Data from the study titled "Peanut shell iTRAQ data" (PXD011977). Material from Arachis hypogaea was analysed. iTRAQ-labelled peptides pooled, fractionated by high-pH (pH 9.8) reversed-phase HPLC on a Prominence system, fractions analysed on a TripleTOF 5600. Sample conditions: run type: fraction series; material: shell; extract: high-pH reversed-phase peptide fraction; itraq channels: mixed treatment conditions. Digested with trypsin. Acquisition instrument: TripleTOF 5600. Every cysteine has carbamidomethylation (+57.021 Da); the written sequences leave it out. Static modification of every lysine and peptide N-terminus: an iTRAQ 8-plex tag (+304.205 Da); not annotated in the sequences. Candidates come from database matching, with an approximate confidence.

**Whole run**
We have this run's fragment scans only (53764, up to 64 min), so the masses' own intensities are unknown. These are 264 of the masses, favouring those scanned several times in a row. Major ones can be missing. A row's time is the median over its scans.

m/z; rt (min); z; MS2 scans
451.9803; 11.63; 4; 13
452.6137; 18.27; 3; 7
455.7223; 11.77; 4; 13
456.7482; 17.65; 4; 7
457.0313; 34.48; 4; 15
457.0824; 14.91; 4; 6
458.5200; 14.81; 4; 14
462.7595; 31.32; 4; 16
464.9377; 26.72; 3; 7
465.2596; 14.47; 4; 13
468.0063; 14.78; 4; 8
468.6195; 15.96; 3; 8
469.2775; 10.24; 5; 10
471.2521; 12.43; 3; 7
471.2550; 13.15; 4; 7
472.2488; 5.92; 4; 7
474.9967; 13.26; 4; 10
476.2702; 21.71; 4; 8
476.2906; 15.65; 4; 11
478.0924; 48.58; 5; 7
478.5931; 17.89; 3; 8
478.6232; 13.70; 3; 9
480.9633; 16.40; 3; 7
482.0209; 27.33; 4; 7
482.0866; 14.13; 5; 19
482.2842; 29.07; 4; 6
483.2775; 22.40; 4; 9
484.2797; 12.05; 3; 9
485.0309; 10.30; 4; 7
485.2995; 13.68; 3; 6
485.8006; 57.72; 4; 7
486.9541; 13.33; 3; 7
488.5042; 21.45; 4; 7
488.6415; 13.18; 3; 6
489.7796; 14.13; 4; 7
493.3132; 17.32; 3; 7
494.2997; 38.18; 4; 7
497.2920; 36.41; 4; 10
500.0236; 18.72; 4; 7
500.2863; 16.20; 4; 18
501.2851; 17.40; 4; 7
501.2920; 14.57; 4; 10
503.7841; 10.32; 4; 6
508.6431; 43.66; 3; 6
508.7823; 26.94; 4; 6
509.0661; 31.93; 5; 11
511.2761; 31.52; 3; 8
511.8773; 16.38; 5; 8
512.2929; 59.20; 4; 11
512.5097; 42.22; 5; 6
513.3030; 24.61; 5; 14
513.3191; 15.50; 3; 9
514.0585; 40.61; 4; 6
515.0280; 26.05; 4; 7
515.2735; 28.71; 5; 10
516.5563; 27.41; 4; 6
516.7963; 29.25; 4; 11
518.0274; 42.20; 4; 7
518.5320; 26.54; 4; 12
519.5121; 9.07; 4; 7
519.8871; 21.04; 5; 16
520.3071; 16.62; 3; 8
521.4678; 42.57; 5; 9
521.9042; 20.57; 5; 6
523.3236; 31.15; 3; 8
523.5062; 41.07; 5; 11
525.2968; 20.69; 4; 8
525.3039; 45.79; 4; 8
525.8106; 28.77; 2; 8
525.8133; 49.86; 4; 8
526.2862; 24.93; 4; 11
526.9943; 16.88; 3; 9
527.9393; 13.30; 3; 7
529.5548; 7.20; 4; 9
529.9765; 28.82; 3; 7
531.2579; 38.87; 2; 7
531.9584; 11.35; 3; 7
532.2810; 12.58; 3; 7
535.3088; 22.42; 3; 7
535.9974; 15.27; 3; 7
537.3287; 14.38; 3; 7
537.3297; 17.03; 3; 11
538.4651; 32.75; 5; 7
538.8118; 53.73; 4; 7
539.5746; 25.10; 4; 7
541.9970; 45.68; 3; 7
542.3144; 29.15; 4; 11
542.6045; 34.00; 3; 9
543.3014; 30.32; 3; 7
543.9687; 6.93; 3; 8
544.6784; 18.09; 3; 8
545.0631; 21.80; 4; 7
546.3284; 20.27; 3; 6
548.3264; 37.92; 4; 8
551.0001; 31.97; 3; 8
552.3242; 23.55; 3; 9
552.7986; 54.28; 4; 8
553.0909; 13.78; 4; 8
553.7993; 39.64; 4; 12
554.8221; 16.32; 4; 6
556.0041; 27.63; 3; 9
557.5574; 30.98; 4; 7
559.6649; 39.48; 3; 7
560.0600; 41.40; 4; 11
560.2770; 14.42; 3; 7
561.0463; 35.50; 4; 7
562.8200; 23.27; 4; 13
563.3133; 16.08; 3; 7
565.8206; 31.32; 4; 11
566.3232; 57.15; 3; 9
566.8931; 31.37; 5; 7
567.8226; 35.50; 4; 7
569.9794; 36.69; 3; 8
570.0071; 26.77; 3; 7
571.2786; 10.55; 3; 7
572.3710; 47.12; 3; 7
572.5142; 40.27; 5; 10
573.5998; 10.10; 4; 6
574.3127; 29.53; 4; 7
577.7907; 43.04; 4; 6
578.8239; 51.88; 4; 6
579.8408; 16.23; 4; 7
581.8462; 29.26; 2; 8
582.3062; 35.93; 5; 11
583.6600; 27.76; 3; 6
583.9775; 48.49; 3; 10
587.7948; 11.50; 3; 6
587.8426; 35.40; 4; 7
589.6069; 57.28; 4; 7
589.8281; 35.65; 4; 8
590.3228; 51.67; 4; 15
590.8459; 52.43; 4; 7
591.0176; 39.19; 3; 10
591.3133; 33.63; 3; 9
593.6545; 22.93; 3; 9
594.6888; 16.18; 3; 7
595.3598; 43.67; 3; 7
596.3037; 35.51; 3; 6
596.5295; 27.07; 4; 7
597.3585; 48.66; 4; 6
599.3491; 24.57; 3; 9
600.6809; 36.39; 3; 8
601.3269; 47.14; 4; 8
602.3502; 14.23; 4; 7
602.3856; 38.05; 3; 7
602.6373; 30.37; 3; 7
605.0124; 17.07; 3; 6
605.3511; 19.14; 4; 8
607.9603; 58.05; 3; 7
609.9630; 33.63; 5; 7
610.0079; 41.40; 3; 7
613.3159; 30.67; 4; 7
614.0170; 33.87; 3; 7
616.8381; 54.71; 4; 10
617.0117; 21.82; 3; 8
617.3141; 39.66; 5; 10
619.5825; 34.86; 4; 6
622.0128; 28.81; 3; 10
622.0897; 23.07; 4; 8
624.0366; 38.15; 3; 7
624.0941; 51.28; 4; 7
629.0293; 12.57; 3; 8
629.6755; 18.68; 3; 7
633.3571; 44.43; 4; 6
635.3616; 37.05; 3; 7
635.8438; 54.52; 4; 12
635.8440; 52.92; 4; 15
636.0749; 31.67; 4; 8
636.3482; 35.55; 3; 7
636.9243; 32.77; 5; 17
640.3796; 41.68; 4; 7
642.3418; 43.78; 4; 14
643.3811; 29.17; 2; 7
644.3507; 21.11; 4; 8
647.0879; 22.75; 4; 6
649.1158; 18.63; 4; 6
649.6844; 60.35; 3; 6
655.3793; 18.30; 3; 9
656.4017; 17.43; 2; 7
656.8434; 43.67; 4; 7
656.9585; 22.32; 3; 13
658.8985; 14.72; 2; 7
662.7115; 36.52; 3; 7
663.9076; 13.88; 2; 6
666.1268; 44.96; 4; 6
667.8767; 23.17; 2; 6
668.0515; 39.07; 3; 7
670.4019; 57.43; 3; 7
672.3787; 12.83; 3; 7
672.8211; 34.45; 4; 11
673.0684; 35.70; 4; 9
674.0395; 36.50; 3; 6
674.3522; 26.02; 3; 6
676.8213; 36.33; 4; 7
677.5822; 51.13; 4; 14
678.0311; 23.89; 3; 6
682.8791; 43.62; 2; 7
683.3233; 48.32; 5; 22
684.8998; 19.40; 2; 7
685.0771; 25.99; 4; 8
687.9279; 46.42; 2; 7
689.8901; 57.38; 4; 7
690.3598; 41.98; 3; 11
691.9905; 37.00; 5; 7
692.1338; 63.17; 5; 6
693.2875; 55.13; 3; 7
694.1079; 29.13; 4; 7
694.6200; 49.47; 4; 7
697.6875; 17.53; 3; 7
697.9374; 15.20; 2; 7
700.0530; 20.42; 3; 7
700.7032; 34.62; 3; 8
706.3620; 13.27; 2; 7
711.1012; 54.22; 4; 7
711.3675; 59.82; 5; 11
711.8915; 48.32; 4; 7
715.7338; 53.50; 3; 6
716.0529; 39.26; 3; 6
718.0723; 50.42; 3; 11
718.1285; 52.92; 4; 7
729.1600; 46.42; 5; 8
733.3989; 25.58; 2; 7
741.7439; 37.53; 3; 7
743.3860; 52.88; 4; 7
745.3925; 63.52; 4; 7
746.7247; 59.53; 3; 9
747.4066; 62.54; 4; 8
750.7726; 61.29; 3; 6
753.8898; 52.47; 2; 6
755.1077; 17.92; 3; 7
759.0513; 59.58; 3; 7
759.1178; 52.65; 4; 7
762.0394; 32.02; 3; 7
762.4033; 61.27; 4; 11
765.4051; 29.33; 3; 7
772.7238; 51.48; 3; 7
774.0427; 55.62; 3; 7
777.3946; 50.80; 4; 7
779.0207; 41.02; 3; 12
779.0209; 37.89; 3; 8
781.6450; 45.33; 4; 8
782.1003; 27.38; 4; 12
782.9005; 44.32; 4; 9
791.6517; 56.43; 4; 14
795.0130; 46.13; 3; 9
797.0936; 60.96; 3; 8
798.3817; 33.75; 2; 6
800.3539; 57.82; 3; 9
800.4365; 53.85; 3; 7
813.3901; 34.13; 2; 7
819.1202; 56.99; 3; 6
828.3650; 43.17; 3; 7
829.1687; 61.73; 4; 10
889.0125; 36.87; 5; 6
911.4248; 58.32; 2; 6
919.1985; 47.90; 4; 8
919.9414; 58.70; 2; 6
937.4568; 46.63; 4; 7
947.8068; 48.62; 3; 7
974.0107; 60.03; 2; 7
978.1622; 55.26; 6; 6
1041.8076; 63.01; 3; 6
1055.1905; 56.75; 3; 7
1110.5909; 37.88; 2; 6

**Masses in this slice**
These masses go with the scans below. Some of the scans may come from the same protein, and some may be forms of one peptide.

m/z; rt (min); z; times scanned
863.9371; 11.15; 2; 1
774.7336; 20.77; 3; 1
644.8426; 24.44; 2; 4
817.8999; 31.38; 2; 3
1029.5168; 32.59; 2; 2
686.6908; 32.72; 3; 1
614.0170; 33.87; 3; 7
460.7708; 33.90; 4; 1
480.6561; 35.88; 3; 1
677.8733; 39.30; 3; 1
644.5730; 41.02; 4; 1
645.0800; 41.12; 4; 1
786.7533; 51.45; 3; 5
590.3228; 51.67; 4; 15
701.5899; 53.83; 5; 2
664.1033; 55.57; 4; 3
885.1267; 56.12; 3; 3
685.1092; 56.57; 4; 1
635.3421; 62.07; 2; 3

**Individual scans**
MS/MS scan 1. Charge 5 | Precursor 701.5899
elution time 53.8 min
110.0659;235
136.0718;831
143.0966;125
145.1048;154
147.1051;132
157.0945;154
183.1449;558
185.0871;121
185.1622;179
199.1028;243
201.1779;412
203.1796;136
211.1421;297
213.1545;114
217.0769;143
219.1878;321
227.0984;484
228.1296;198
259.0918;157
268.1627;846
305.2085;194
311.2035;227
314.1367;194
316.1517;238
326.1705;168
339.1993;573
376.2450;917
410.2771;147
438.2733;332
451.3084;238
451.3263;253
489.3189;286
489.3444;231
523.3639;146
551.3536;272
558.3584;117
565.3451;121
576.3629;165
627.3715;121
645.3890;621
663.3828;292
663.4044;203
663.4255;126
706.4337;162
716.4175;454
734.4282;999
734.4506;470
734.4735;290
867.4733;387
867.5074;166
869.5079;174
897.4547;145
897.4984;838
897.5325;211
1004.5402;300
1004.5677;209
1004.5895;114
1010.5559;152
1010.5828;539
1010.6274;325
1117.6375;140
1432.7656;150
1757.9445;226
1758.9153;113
Fragment annotation: 451.3263: y1 +K | 867.4733: y5 | 1004.5402: y6 +H | 1117.6375: y7 +I | 1432.7656: y10 +SEV | 1757.9445: y13 +PEV | 376.2450: b1 +A | 576.3629: b3 +LS | 663.4044: b4 +S | 734.4282: b5 +A | 897.4984: b6 +Y | 1010.5828: b7 +L | 558.3584: b3-H2O | 645.3890: b4-H2O | 716.4175: b5-H2O | 869.5079: a6 | 268.1627: int PIG | 314.1367: int SPE | 316.1517: int EVS | 326.1705: int PEV | 339.1993: int PIGA | 438.2733: int PIGAV | 551.3536: int PIGAVL
Candidates:
1. ALSSAYLPIGAVLVSPEVSEVIHSQSNK (probable, 90%)
Protein: Uncharacterized protein (Ahy_B03g067675, A0A445A7Q0)

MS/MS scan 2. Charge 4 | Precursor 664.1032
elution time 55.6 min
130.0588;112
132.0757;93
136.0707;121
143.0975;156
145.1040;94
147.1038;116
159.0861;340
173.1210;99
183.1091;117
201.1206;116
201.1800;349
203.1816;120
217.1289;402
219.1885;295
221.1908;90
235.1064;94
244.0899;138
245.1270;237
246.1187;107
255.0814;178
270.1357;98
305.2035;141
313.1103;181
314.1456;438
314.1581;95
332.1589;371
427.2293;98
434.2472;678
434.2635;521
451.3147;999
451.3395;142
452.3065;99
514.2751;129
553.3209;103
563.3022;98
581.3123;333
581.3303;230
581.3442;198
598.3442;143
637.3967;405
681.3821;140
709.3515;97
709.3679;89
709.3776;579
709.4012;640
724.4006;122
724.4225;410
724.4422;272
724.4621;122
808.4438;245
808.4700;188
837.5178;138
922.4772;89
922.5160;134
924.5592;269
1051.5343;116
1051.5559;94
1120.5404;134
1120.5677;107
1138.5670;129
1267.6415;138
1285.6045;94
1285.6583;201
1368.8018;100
Fragment annotation: 451.3147: y1 +K | 637.3967: y2 +W | 724.4225: y3 +S | 837.5178: y4 +L | 924.5592: y5 +S | 1368.8018: y9 | 434.2472: b1 +E | 581.3303: b2 +F | 709.3776: b3 +Q | 808.4438: b4 +V | 922.4772: b5 +N | 1051.5343: b6 +E | 1138.5670: b7 +S | 1285.6583: b8 +F | 563.3022: b2-H2O | 1120.5677: b7-H2O | 1267.6415: b8-H2O | 553.3209: a2 | 681.3821: a3 | 332.1589: int SFP
Candidates:
1. EFQVNESFPFSISLSWK (secure, 99%)
Protein: Uncharacterized protein (Ahy_A07g037359, A0A445CIH8)

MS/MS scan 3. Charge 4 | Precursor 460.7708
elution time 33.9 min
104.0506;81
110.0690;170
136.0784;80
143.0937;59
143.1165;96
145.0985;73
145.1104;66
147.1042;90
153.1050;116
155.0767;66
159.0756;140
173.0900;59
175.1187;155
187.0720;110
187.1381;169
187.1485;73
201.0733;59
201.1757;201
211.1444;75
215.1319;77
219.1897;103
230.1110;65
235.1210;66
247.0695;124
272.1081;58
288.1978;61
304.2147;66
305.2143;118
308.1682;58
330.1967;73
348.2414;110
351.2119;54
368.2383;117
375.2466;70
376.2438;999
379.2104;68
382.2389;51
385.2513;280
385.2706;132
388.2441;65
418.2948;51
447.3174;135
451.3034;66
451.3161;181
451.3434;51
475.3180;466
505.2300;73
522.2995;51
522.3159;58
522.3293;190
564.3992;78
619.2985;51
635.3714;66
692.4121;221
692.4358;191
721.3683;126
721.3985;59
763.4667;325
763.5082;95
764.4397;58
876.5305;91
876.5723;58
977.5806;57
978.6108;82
Fragment annotation: 175.1187: y1 +R | 288.1978: y2 +L | 385.2513: y3 +P | 522.3159: y4 +H | 692.4121: y6 +GL | 763.4667: y7 +A | 382.2389: y7^2 | 876.5305: y8 +I | 977.5806: y9 +T | 376.2438: b1 +A | 475.3180: b2 +V | 721.3985: b4 +MD | 447.3174: a2 | 159.0756: int DA-CO | 173.0900: int AT | 187.0720: int DA | 211.1444: int PL | 308.1682: int GLH | 104.0506: M immonium | 110.0690: H immonium
Candidates:
1. AVMDAATIAGLHPLR (secure, 99%)
Protein: Uncharacterized protein (Ahy_A07g037359, A0A445CIH8)

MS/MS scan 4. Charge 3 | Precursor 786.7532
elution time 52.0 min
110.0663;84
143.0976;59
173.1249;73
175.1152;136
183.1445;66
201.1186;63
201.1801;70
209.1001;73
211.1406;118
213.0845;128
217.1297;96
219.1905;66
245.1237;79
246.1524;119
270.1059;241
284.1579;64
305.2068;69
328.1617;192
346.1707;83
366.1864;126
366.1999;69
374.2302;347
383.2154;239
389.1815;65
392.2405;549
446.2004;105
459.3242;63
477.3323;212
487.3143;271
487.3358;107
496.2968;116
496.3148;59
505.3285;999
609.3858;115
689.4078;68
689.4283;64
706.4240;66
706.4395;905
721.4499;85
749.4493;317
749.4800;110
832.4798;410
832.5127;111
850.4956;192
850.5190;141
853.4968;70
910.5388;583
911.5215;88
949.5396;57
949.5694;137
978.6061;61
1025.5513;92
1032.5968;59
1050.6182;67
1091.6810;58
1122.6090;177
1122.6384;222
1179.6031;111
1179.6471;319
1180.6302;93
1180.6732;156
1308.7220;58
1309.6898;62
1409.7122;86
Fragment annotation: 246.1524: y2 +AR | 383.2154: y3 +H | 496.2968: y4 +I | 609.3858: y5 +L | 706.4395: y6 +P | 853.4968: y7 +F | 910.5388: y8 +G | 1025.5513: y9 +D | 1122.6090: y10 +P | 1409.7122: y13 +TEG | 392.2405: b1 +S | 505.3285: b2 +L | 749.4493: b4 +PF | 850.4956: b5 +T | 949.5694: b6 +V | 1050.6182: b7 +T | 1179.6471: b8 +E | 366.1864: y3-NH3 | 689.4078: y6-NH3 | 487.3143: b2-H2O | 832.4798: b5-H2O | 1032.5968: b7-H2O | 477.3323: a2 | 721.4499: a4 | 270.1059: int GPD
Candidates:
1. SLPFTVTEGPDGFPLIHAR (secure, 99%)
Protein: Uncharacterized protein (Ahy_A07g037359, A0A445CIH8)

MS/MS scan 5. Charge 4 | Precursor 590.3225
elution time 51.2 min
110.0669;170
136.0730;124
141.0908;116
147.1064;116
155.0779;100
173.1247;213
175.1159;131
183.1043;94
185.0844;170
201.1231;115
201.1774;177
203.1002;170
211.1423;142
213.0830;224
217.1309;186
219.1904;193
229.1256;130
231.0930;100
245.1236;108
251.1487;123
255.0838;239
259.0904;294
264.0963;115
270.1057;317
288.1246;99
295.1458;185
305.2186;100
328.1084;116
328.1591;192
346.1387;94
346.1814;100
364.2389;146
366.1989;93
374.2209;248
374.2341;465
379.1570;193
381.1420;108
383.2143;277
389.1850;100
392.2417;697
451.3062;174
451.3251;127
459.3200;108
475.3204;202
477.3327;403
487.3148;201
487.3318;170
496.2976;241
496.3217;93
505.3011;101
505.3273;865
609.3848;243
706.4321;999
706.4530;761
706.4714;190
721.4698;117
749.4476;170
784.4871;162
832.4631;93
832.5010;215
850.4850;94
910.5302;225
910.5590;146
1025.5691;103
Same neutral mass as scan 4, at another charge. Shared peaks include that scan's b4, b5, y3, y4, y5, y6, y8 and y9.
Fragment annotation: 175.1159: y1 +R | 383.2143: y3 +HA | 496.2976: y4 +I | 609.3848: y5 +L | 706.4321: y6 +P | 910.5302: y8 +GF | 1025.5691: y9 +D | 392.2417: b1 +S | 505.3273: b2 +L | 749.4476: b4 +PF | 850.4850: b5 +T | 229.1256: y2-NH3 | 487.3148: b2-H2O | 832.5010: b5-H2O | 477.3327: a2 | 270.1057: int GPD
Candidates:
1. SLPFTVTEGPDGFPLIHAR (secure, 99%)
Protein: Uncharacterized protein (Ahy_A07g037359, A0A445CIH8)

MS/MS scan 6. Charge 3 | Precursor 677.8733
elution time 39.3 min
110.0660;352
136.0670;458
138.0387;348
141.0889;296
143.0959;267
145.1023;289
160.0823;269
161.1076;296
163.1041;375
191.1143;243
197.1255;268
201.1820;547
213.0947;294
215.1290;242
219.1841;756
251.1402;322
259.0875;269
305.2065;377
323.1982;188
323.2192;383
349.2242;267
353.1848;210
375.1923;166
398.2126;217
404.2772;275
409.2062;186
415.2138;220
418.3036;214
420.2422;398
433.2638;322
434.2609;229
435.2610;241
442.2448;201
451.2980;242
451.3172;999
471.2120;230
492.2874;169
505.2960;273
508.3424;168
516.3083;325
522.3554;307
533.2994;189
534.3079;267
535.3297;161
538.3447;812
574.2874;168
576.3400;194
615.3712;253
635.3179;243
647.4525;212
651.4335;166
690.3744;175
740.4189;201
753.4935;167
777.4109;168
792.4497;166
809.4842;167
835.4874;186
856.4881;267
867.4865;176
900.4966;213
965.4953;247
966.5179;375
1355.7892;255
Fragment annotation: no assignments
Candidates: none found

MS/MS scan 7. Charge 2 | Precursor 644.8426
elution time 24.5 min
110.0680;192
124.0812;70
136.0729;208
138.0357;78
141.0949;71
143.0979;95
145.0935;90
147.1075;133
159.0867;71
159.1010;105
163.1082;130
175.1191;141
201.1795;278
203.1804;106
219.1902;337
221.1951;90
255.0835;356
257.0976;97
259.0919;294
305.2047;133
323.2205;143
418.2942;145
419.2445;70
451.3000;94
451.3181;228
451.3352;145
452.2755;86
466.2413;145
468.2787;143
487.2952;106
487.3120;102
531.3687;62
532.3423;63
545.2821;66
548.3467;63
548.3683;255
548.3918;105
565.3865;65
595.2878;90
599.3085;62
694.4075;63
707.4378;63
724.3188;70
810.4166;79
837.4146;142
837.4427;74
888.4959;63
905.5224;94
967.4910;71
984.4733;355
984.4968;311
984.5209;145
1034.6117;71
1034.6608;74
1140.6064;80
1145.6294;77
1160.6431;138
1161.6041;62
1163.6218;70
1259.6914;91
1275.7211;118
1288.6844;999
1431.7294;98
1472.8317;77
Fragment annotation: 175.1191: y1 +R | 466.2413: y4 +SGF | 595.2878: y5 +E | 724.3188: y6 +E | 837.4146: y7 +I | 452.2755: b1 +F | 694.4075: b3 +IE | 967.4910: b6 +ESG | 1288.6844: prec
Candidates:
1. FIEESGFR (probable, 90%)
Protein: 2-oxoadipate dioxygenase/decarboxylase (Ahy_A05g025738, A0A445D9A5)

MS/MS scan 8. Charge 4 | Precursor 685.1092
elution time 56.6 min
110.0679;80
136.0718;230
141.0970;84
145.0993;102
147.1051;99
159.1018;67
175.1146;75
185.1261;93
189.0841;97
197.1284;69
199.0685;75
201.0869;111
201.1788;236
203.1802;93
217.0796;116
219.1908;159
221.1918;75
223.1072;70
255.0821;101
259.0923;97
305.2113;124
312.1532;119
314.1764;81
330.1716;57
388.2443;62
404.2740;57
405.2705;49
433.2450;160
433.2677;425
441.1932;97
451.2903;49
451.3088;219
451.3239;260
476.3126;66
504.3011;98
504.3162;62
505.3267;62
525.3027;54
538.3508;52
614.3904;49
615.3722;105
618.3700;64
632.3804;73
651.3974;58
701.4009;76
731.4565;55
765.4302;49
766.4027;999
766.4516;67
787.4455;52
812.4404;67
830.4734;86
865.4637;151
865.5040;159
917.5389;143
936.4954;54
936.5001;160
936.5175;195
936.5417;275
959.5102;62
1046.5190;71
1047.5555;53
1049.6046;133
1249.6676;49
Fragment annotation: 451.3239: y1 +K | 614.3904: y2 +Y | 701.4009: y3 +S | 959.5102: y5 +EE | 1046.5190: y6 +S | 433.2677: b1 +Q | 504.3011: b2 +A | 766.4027: b4 +FD | 865.4637: b5 +V | 936.5175: b6 +A | 1049.6046: b7 +I | 1249.6676: b9 +AE | 812.4404: y4-H2O | 405.2705: a1 | 476.3126: a2 | 305.2113: whole tag
Candidates:
1. QAFDVAIAELDTLSEESYK (secure, 99%)
Protein: 14-3-3 domain-containing protein (Ahy_B03g061710, A0A444ZRX6)

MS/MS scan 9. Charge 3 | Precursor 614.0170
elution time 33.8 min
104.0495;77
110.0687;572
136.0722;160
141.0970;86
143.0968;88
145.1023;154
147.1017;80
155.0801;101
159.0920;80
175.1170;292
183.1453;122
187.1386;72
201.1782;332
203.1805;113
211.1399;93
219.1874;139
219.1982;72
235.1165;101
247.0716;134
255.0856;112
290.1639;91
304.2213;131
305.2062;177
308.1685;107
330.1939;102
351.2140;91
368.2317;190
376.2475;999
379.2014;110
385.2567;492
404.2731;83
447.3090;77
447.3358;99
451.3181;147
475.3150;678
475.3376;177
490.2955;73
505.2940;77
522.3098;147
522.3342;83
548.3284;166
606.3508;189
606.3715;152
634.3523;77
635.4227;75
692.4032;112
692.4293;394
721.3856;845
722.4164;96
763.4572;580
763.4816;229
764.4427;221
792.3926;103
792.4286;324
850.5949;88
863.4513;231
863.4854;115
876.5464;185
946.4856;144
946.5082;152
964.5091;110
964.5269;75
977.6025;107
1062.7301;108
Same neutral mass as scan 3, at another charge and at about the same time. Recurring here: that scan's b2, b4, y1, y3, y4, y7, y8 and y9.
Fragment annotation: 175.1170: y1 +R | 385.2567: y3 +PL | 522.3098: y4 +H | 692.4293: y6 +GL | 763.4572: y7 +A | 876.5464: y8 +I | 977.6025: y9 +T | 376.2475: b1 +A | 475.3150: b2 +V | 606.3508: b3 +M | 721.3856: b4 +D | 792.4286: b5 +A | 863.4513: b6 +A | 964.5091: b7 +T | 368.2317: y3-NH3 | 505.2940: y4-NH3 | 946.5082: b7-H2O | 110.0687: H immonium
Candidates:
1. AVMDAATIAGLHPLR (secure, 99%)
Protein: Uncharacterized protein (Ahy_A07g037359, A0A445CIH8)

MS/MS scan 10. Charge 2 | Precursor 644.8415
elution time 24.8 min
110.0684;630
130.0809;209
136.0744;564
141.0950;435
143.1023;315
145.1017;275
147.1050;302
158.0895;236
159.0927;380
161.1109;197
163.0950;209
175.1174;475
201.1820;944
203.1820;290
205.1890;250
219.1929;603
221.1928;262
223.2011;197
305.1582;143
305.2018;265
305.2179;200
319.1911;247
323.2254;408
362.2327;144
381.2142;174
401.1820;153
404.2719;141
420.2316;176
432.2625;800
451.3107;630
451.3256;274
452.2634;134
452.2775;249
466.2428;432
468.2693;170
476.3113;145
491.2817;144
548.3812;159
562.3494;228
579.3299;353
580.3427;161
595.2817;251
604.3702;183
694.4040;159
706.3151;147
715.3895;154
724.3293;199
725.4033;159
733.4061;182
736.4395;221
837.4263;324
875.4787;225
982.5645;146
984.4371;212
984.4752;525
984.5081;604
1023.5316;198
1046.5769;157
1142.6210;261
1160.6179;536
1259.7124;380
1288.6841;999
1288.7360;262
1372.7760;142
The same precursor as scan 7 and at about the same time. The peaks in common include that scan's b1, b3, y1, y4, y5, y6 and y7.
Fragment annotation: 175.1174: y1 +R | 466.2428: y4 +SGF | 595.2817: y5 +E | 724.3293: y6 +E | 837.4263: y7 +I | 452.2775: b1 +F | 694.4040: b3 +IE | 158.0895: y1-NH3 | 305.1582: y2-NH3 | 706.3151: y6-H2O | 1288.6841: prec
Candidates:
1. FIEESGFR (probable, 90%)
Protein: 2-oxoadipate dioxygenase/decarboxylase (Ahy_A05g025738, A0A445D9A5)

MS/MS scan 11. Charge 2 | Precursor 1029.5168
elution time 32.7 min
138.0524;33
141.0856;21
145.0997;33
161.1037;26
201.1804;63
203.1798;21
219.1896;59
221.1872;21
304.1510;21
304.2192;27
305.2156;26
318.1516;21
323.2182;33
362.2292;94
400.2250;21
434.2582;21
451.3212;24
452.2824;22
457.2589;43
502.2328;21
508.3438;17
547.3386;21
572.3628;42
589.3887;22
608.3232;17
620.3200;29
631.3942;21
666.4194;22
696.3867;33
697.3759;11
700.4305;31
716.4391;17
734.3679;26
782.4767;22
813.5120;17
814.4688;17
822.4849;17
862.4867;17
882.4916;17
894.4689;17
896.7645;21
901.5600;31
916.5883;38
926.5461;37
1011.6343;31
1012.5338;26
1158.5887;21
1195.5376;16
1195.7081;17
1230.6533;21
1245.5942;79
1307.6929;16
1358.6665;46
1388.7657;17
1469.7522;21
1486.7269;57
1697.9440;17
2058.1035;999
Fragment annotation: 400.2250: y4 | 457.2589: y5 +G | 620.3200: y6 +Y | 734.3679: y7 +N | 1358.6665: y12 | 1486.7269: y13 +Q | 362.2292: b1 +G | 572.3628: b3 +PI | 700.4305: b4 +Q | 813.5120: b5 +I | 1307.6929: b9-NH3 | 305.2156: whole tag
Candidates:
1. GPIQISYNFNYGPAGR (secure, 99%)
Protein: chitinase (Ahy_A01g003887, A0A445EUL2)

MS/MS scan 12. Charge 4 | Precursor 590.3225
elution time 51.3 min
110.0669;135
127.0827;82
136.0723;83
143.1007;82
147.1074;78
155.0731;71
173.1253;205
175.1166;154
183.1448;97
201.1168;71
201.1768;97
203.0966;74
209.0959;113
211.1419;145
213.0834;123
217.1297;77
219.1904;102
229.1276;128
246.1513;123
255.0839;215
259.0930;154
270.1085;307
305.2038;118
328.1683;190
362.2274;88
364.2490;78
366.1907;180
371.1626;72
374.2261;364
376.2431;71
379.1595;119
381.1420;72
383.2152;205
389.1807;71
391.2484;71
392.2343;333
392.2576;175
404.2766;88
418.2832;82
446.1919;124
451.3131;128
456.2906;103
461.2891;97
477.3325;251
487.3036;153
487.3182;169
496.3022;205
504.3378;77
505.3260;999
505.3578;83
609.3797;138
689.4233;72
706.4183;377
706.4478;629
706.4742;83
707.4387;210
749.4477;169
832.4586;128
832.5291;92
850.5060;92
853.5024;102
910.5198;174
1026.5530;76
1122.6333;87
Same precursor as scan 5 and at about the same time. Recurring here: scan 5's b2, b4, y1, y3, y4, y5, y6 and y8.
Fragment annotation: 175.1166: y1 +R | 246.1513: y2 +A | 383.2152: y3 +H | 496.3022: y4 +I | 609.3797: y5 +L | 706.4478: y6 +P | 853.5024: y7 +F | 910.5198: y8 +G | 505.3260: b2 +SL | 749.4477: b4 +PF | 850.5060: b5 +T | 229.1276: y2-NH3 | 366.1907: y3-NH3 | 487.3182: b2-H2O | 364.2490: a1 | 477.3325: a2 | 270.1085: int GPD | 461.2891: int PLIH
Candidates:
1. SLPFTVTEGPDGFPLIHAR (secure, 99%)
Protein: Uncharacterized protein (Ahy_A07g037359, A0A445CIH8)

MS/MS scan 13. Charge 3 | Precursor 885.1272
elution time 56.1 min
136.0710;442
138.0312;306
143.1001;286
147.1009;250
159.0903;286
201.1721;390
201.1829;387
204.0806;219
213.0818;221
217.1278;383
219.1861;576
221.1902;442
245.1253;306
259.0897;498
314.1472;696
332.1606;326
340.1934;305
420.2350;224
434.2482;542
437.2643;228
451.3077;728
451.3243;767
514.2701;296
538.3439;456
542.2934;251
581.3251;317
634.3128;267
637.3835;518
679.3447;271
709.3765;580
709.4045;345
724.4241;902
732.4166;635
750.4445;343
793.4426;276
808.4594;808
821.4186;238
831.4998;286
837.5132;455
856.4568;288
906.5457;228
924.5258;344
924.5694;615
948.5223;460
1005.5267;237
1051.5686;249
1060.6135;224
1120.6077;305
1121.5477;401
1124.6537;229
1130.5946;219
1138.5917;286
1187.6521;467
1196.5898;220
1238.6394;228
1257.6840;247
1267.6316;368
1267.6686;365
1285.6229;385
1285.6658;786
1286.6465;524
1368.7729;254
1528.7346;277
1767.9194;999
The same neutral mass as scan 2, in a different charge state. Shared peaks include scan 2's b2, b3, b4, y1, y2, y3, y4 and y9.
Fragment annotation: 451.3243: y1 +K | 637.3835: y2 +W | 724.4241: y3 +S | 837.5132: y4 +L | 924.5258: y5 +S | 1124.6537: y7 +SI | 1368.7729: y9 +PF | 434.2482: b1 +E | 581.3251: b2 +F | 709.3765: b3 +Q | 808.4594: b4 +V | 1285.6229: b8 | 906.5457: y5-H2O | 793.4426: y11-NH3^2 | 1121.5477: b7-NH3 | 1267.6316: b8-H2O | 314.1472: int SFP-H2O | 332.1606: int SFP | 159.0903: W immonium
Candidates:
1. EFQVNESFPFSISLSWK (secure, 99%)
Protein: Uncharacterized protein (Ahy_A07g037359, A0A445CIH8)

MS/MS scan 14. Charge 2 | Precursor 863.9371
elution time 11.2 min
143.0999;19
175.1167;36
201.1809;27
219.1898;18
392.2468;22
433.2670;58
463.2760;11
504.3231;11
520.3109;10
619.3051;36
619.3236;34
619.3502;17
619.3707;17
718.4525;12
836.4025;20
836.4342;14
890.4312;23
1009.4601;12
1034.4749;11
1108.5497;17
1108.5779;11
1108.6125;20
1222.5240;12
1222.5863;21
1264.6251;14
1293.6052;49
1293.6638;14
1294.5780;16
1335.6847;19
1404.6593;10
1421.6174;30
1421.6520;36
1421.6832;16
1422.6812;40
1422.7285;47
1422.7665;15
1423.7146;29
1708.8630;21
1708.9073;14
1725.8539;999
Fragment annotation: 175.1167: y1 +R | 619.3236: y5 | 1009.4601: y8 +QFD | 1108.5497: y9 +V | 1264.6251: y11 +GV | 1335.6847: y12 +A | 392.2468: b1 +S | 463.2760: b2 +A | 520.3109: b3 +G | 619.3707: b4 +V | 718.4525: b5 +V | 1108.5779: b8 +QFD | 1293.6638: b10-NH3
Candidates:
1. SAGVVQFDTTQNR (probable, 90%)
Protein: CTLH domain-containing protein (Ahy_B06g080976, A0A444YJL3)

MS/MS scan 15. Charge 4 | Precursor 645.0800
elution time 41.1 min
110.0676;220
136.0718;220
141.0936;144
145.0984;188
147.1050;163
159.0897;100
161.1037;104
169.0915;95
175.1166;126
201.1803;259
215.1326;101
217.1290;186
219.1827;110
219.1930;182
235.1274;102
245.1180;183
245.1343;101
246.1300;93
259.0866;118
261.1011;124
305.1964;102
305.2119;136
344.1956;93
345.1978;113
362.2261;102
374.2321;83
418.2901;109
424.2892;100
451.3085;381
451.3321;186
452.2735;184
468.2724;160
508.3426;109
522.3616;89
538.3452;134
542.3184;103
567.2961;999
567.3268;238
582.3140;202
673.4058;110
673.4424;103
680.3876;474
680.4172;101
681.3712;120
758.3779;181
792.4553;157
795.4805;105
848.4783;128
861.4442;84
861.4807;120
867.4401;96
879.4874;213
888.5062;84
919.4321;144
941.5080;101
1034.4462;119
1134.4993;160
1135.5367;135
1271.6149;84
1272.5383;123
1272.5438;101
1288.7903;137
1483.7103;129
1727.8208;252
Fragment annotation: no assignments
Candidates: no peptide assigned

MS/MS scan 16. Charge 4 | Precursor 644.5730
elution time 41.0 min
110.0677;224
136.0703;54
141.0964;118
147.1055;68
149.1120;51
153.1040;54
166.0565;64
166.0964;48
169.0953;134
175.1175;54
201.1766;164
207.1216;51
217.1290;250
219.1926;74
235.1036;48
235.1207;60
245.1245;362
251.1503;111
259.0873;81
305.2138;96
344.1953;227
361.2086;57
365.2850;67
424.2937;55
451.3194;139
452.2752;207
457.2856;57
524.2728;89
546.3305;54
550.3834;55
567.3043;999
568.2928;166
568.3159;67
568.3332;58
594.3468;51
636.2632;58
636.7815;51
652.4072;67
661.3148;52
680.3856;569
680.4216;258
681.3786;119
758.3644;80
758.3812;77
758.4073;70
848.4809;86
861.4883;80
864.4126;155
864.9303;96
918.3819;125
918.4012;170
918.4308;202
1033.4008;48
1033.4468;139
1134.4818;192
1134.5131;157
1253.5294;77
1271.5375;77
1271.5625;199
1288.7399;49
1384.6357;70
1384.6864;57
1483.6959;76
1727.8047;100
Fragment annotation: 175.1175: y1 +R | 661.3148: y4 +HYW | 758.3812: y5 +P | 918.4012: y6 +C | 1033.4468: y7 +D | 1134.4818: y8 +T | 1271.5375: y9 +H | 636.2632: y9^2 | 1384.6357: y10 +L | 1483.6959: y11 +V | 1727.8047: y13 +PF | 864.4126: y13^2 | 452.2752: b1 +F | 567.3043: b2 +D | 680.3856: b3 +L | 848.4809: b5 +PA | 1253.5294: y9-H2O | 424.2937: a1 | 652.4072: a3 | 169.0953: int PA | 207.1216: int PH-CO | 235.1207: int PH | 251.1503: int LH | 344.1953: int PFV | 305.2138: whole tag
Candidates:
1. FDLPAPFVLHTDCPHYWR (secure, 99%)
Protein: Uncharacterized protein (Ahy_B03g067675, A0A445A7Q0)

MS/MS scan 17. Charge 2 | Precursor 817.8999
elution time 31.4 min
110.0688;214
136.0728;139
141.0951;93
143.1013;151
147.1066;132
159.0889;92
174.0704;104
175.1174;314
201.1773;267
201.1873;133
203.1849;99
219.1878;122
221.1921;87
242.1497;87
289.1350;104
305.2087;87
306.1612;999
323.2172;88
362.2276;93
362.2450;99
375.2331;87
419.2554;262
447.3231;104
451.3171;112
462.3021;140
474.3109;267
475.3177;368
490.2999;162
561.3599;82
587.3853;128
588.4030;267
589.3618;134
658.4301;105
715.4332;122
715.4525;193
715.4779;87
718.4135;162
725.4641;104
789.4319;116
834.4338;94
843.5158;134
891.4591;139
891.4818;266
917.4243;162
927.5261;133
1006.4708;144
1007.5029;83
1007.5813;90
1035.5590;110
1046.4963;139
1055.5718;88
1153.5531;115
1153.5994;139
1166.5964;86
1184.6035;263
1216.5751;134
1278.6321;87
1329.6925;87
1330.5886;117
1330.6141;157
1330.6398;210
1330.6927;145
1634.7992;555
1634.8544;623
Fragment annotation: 175.1174: y1 +R | 306.1612: y2 +M | 917.4243: y7 | 1216.5751: y10 +AVE | 419.2554: b1 +N | 490.2999: b2 +A | 589.3618: b3 +V | 718.4135: b4 +E | 789.4319: b5 +A | 1329.6925: b9 | 289.1350: y2-NH3 | 462.3021: a2 | 561.3599: a3 | 136.0728: Y immonium
Candidates:
1. NAVEAYVYDMR (secure, 99%)
Protein: Uncharacterized protein (Ahy_A07g037359, A0A445CIH8)

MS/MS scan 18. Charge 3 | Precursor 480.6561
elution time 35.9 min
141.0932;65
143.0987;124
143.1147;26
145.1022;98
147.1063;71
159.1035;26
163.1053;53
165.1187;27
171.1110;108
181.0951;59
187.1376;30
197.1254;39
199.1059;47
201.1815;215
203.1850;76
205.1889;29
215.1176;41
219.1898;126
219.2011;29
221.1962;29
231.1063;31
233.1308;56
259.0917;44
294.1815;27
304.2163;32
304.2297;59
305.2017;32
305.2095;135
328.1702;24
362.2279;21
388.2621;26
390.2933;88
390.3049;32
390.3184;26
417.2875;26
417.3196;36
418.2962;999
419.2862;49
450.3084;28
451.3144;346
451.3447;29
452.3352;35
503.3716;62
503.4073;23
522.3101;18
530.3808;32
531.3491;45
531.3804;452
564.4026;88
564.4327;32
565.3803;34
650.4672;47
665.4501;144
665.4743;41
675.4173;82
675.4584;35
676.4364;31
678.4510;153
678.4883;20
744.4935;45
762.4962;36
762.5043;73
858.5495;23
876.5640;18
Fragment annotation: 451.3144: y1 +K | 564.4026: y2 +L | 665.4501: y3 +T | 762.5043: y4 +P | 418.2962: b1 +L | 531.3804: b2 +I | 678.4510: b3 +F | 744.4935: y4-H2O | 390.3049: a1 | 171.1110: int PT-CO | 199.1059: int PT
Candidates:
1. LIFPTLK (probable, 85%)
Protein: CTLH domain-containing protein (Ahy_B06g080976, A0A444YJL3)

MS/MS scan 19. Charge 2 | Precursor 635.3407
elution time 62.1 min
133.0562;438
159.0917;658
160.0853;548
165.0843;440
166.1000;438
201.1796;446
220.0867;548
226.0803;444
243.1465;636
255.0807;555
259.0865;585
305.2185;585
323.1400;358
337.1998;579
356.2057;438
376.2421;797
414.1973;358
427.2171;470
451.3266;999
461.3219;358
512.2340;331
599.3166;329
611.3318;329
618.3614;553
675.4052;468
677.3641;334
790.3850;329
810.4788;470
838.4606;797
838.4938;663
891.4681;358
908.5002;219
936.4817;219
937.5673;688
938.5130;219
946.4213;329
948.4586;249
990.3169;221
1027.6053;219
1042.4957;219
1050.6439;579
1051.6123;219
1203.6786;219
Fragment annotation: no assignments
Candidates: unidentified

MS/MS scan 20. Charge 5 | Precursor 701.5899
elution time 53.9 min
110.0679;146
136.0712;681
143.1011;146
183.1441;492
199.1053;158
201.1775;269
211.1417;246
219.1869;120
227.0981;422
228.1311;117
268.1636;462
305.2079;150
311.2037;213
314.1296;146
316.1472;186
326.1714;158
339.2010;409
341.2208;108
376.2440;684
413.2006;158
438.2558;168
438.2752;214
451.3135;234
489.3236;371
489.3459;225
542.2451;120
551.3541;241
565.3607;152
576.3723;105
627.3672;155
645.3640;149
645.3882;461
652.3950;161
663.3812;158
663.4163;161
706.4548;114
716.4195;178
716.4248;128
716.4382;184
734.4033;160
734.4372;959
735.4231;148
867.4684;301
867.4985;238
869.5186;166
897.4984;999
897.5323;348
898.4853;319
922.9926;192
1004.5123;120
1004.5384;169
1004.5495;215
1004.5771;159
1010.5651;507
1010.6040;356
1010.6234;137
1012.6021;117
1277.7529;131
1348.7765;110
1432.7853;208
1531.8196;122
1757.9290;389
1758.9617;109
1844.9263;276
The same precursor as scan 1 and at about the same time. The peaks in common include scan 1's b1, b3, b5, b6, b7, y6, y10 and y13.
Fragment annotation: 451.3135: y1 +K | 565.3607: y2 +N | 652.3950: y3 +S | 867.4985: y5 +SQ | 1004.5384: y6 +H | 1432.7853: y10 | 1531.8196: y11 +V | 1757.9290: y13 +PE | 922.9926: y14^2 +S | 376.2440: b1 +A | 576.3723: b3 +LS | 734.4372: b5 +SA | 897.4984: b6 +Y | 1010.5651: b7 +L | 1277.7529: b10 +PIG | 1348.7765: b11 +A | 645.3882: b4-H2O | 716.4248: b5-H2O | 268.1636: int PIG | 326.1714: int PEV | 339.2010: int PIGA | 341.2208: int IGAV | 413.2006: int VSPE | 542.2451: int PEVSE | 551.3541: int PIGAVL
Candidates:
1. ALSSAYLPIGAVLVSPEVSEVIHSQSNK (secure, 99%)
Protein: Uncharacterized protein (Ahy_B03g067675, A0A445A7Q0)

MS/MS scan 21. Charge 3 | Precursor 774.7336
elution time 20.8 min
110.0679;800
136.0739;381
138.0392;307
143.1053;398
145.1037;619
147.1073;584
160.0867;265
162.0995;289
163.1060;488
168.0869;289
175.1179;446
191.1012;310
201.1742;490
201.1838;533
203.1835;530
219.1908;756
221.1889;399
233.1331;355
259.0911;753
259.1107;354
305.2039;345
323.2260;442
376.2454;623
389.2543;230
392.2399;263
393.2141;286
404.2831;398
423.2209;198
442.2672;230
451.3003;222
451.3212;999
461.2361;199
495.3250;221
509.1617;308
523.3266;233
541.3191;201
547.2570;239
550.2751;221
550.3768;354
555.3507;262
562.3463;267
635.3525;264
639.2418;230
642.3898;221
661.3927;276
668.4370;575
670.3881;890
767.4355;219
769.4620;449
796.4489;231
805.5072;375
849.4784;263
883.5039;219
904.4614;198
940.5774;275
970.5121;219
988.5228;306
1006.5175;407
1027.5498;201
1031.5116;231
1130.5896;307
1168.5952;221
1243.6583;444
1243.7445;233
Fragment annotation: 451.3212: y1 +K | 550.3768: y2 +V | 376.2454: b1 +A | 523.3266: b2 +F | 670.3881: b3 +F | 769.4620: b4 +V | 883.5039: b5 +N | 970.5121: b6 +S | 1027.5498: b7 +G | 495.3250: a2 | 642.3898: a3
Candidates:
1. AFFVNSGSEANDTQVK (secure, 99%)
Protein: Uncharacterized protein (Ahy_B03g067675, A0A445A7Q0)

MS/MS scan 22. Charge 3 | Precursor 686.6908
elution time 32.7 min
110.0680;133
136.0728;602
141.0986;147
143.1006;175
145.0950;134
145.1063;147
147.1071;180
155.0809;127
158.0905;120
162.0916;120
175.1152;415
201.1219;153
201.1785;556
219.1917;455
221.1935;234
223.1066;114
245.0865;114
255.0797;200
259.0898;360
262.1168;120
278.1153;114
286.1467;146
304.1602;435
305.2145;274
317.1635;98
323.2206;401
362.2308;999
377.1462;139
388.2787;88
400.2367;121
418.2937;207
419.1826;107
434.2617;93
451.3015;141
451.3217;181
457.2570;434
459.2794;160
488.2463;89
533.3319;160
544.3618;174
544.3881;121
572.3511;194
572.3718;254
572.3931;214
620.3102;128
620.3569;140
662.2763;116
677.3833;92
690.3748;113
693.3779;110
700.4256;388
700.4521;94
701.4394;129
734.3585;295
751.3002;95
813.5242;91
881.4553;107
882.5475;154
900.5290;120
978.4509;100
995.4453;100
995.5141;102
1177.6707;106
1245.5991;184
Same neutral mass as scan 11, in a different charge state and at about the same time. The peaks in common include scan 11's b1, b3, b4, b5, y5, y6 and y7.
Fragment annotation: 400.2367: y4 | 457.2570: y5 +G | 620.3102: y6 +Y | 734.3585: y7 +N | 362.2308: b1 +G | 459.2794: b2 +P | 572.3718: b3 +I | 700.4256: b4 +Q | 813.5242: b5 +I | 900.5290: b6 +S | 1177.6707: b8 +YN | 158.0905: y1-NH3 | 286.1467: y3-NH3 | 978.4509: y9-NH3 | 882.5475: b6-H2O | 136.0728: Y immonium | 305.2145: whole tag
Candidates:
1. GPIQISYNFNYGPAGR (secure, 99%)
Protein: chitinase (Ahy_A01g003887, A0A445EUL2)

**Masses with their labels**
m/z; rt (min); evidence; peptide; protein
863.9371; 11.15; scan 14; SAGVVQFDTTQNR; CTLH domain-containing protein (A0A444YJL3)
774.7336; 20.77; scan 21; AFFVNSGSEANDTQVK; Uncharacterized protein (A0A445A7Q0)
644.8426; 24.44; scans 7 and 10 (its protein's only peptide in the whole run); FIEESGFR; 2-oxoadipate dioxygenase/decarboxylase (A0A445D9A5) (rests on one peptide)
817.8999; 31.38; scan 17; NAVEAYVYDMR; Uncharacterized protein (A0A445CIH8)
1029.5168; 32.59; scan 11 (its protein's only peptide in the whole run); GPIQISYNFNYGPAGR; chitinase (A0A445EUL2) (rests on one peptide)
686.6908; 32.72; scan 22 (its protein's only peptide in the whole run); GPIQISYNFNYGPAGR; chitinase (A0A445EUL2) (rests on one peptide)
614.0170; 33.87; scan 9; AVMDAATIAGLHPLR; Uncharacterized protein (A0A445CIH8)
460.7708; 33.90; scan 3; AVMDAATIAGLHPLR; Uncharacterized protein (A0A445CIH8)
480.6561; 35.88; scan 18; LIFPTLK; CTLH domain-containing protein (A0A444YJL3)
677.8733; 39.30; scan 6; no label; -
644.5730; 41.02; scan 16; FDLPAPFVLHTDCPHYWR; Uncharacterized protein (A0A445A7Q0)
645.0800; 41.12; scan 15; no label; -
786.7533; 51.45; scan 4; SLPFTVTEGPDGFPLIHAR; Uncharacterized protein (A0A445CIH8)
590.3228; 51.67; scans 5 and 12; SLPFTVTEGPDGFPLIHAR; Uncharacterized protein (A0A445CIH8)
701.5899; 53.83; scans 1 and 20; ALSSAYLPIGAVLVSPEVSEVIHSQSNK; Uncharacterized protein (A0A445A7Q0)
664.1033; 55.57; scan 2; EFQVNESFPFSISLSWK; Uncharacterized protein (A0A445CIH8)
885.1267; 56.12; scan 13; EFQVNESFPFSISLSWK; Uncharacterized protein (A0A445CIH8)
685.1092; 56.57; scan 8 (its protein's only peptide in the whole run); QAFDVAIAELDTLSEESYK; 14-3-3 domain-containing protein (A0A444ZRX6) (rests on one peptide)
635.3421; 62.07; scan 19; no label; -

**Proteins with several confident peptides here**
- Scans 1, 16, 20 and 21: 3 peptides of Uncharacterized protein (Ahy_B03g067675, A0A445A7Q0). These scans cover residues 219-234, 265-282 and 411-438 of its 615 residues.
- Scans 2, 3, 4, 5, 9, 12, 13 and 17: 4 peptides of Uncharacterized protein (Ahy_A07g037359, A0A445CIH8). These scans cover residues 86-104, 155-169, 388-404 and 634-644 of its 1769 residues.
- Scans 14 and 18: 2 peptides of CTLH domain-containing protein (Ahy_B06g080976, A0A444YJL3). These scans cover residues 161-167 and 589-601 of its 1130 residues.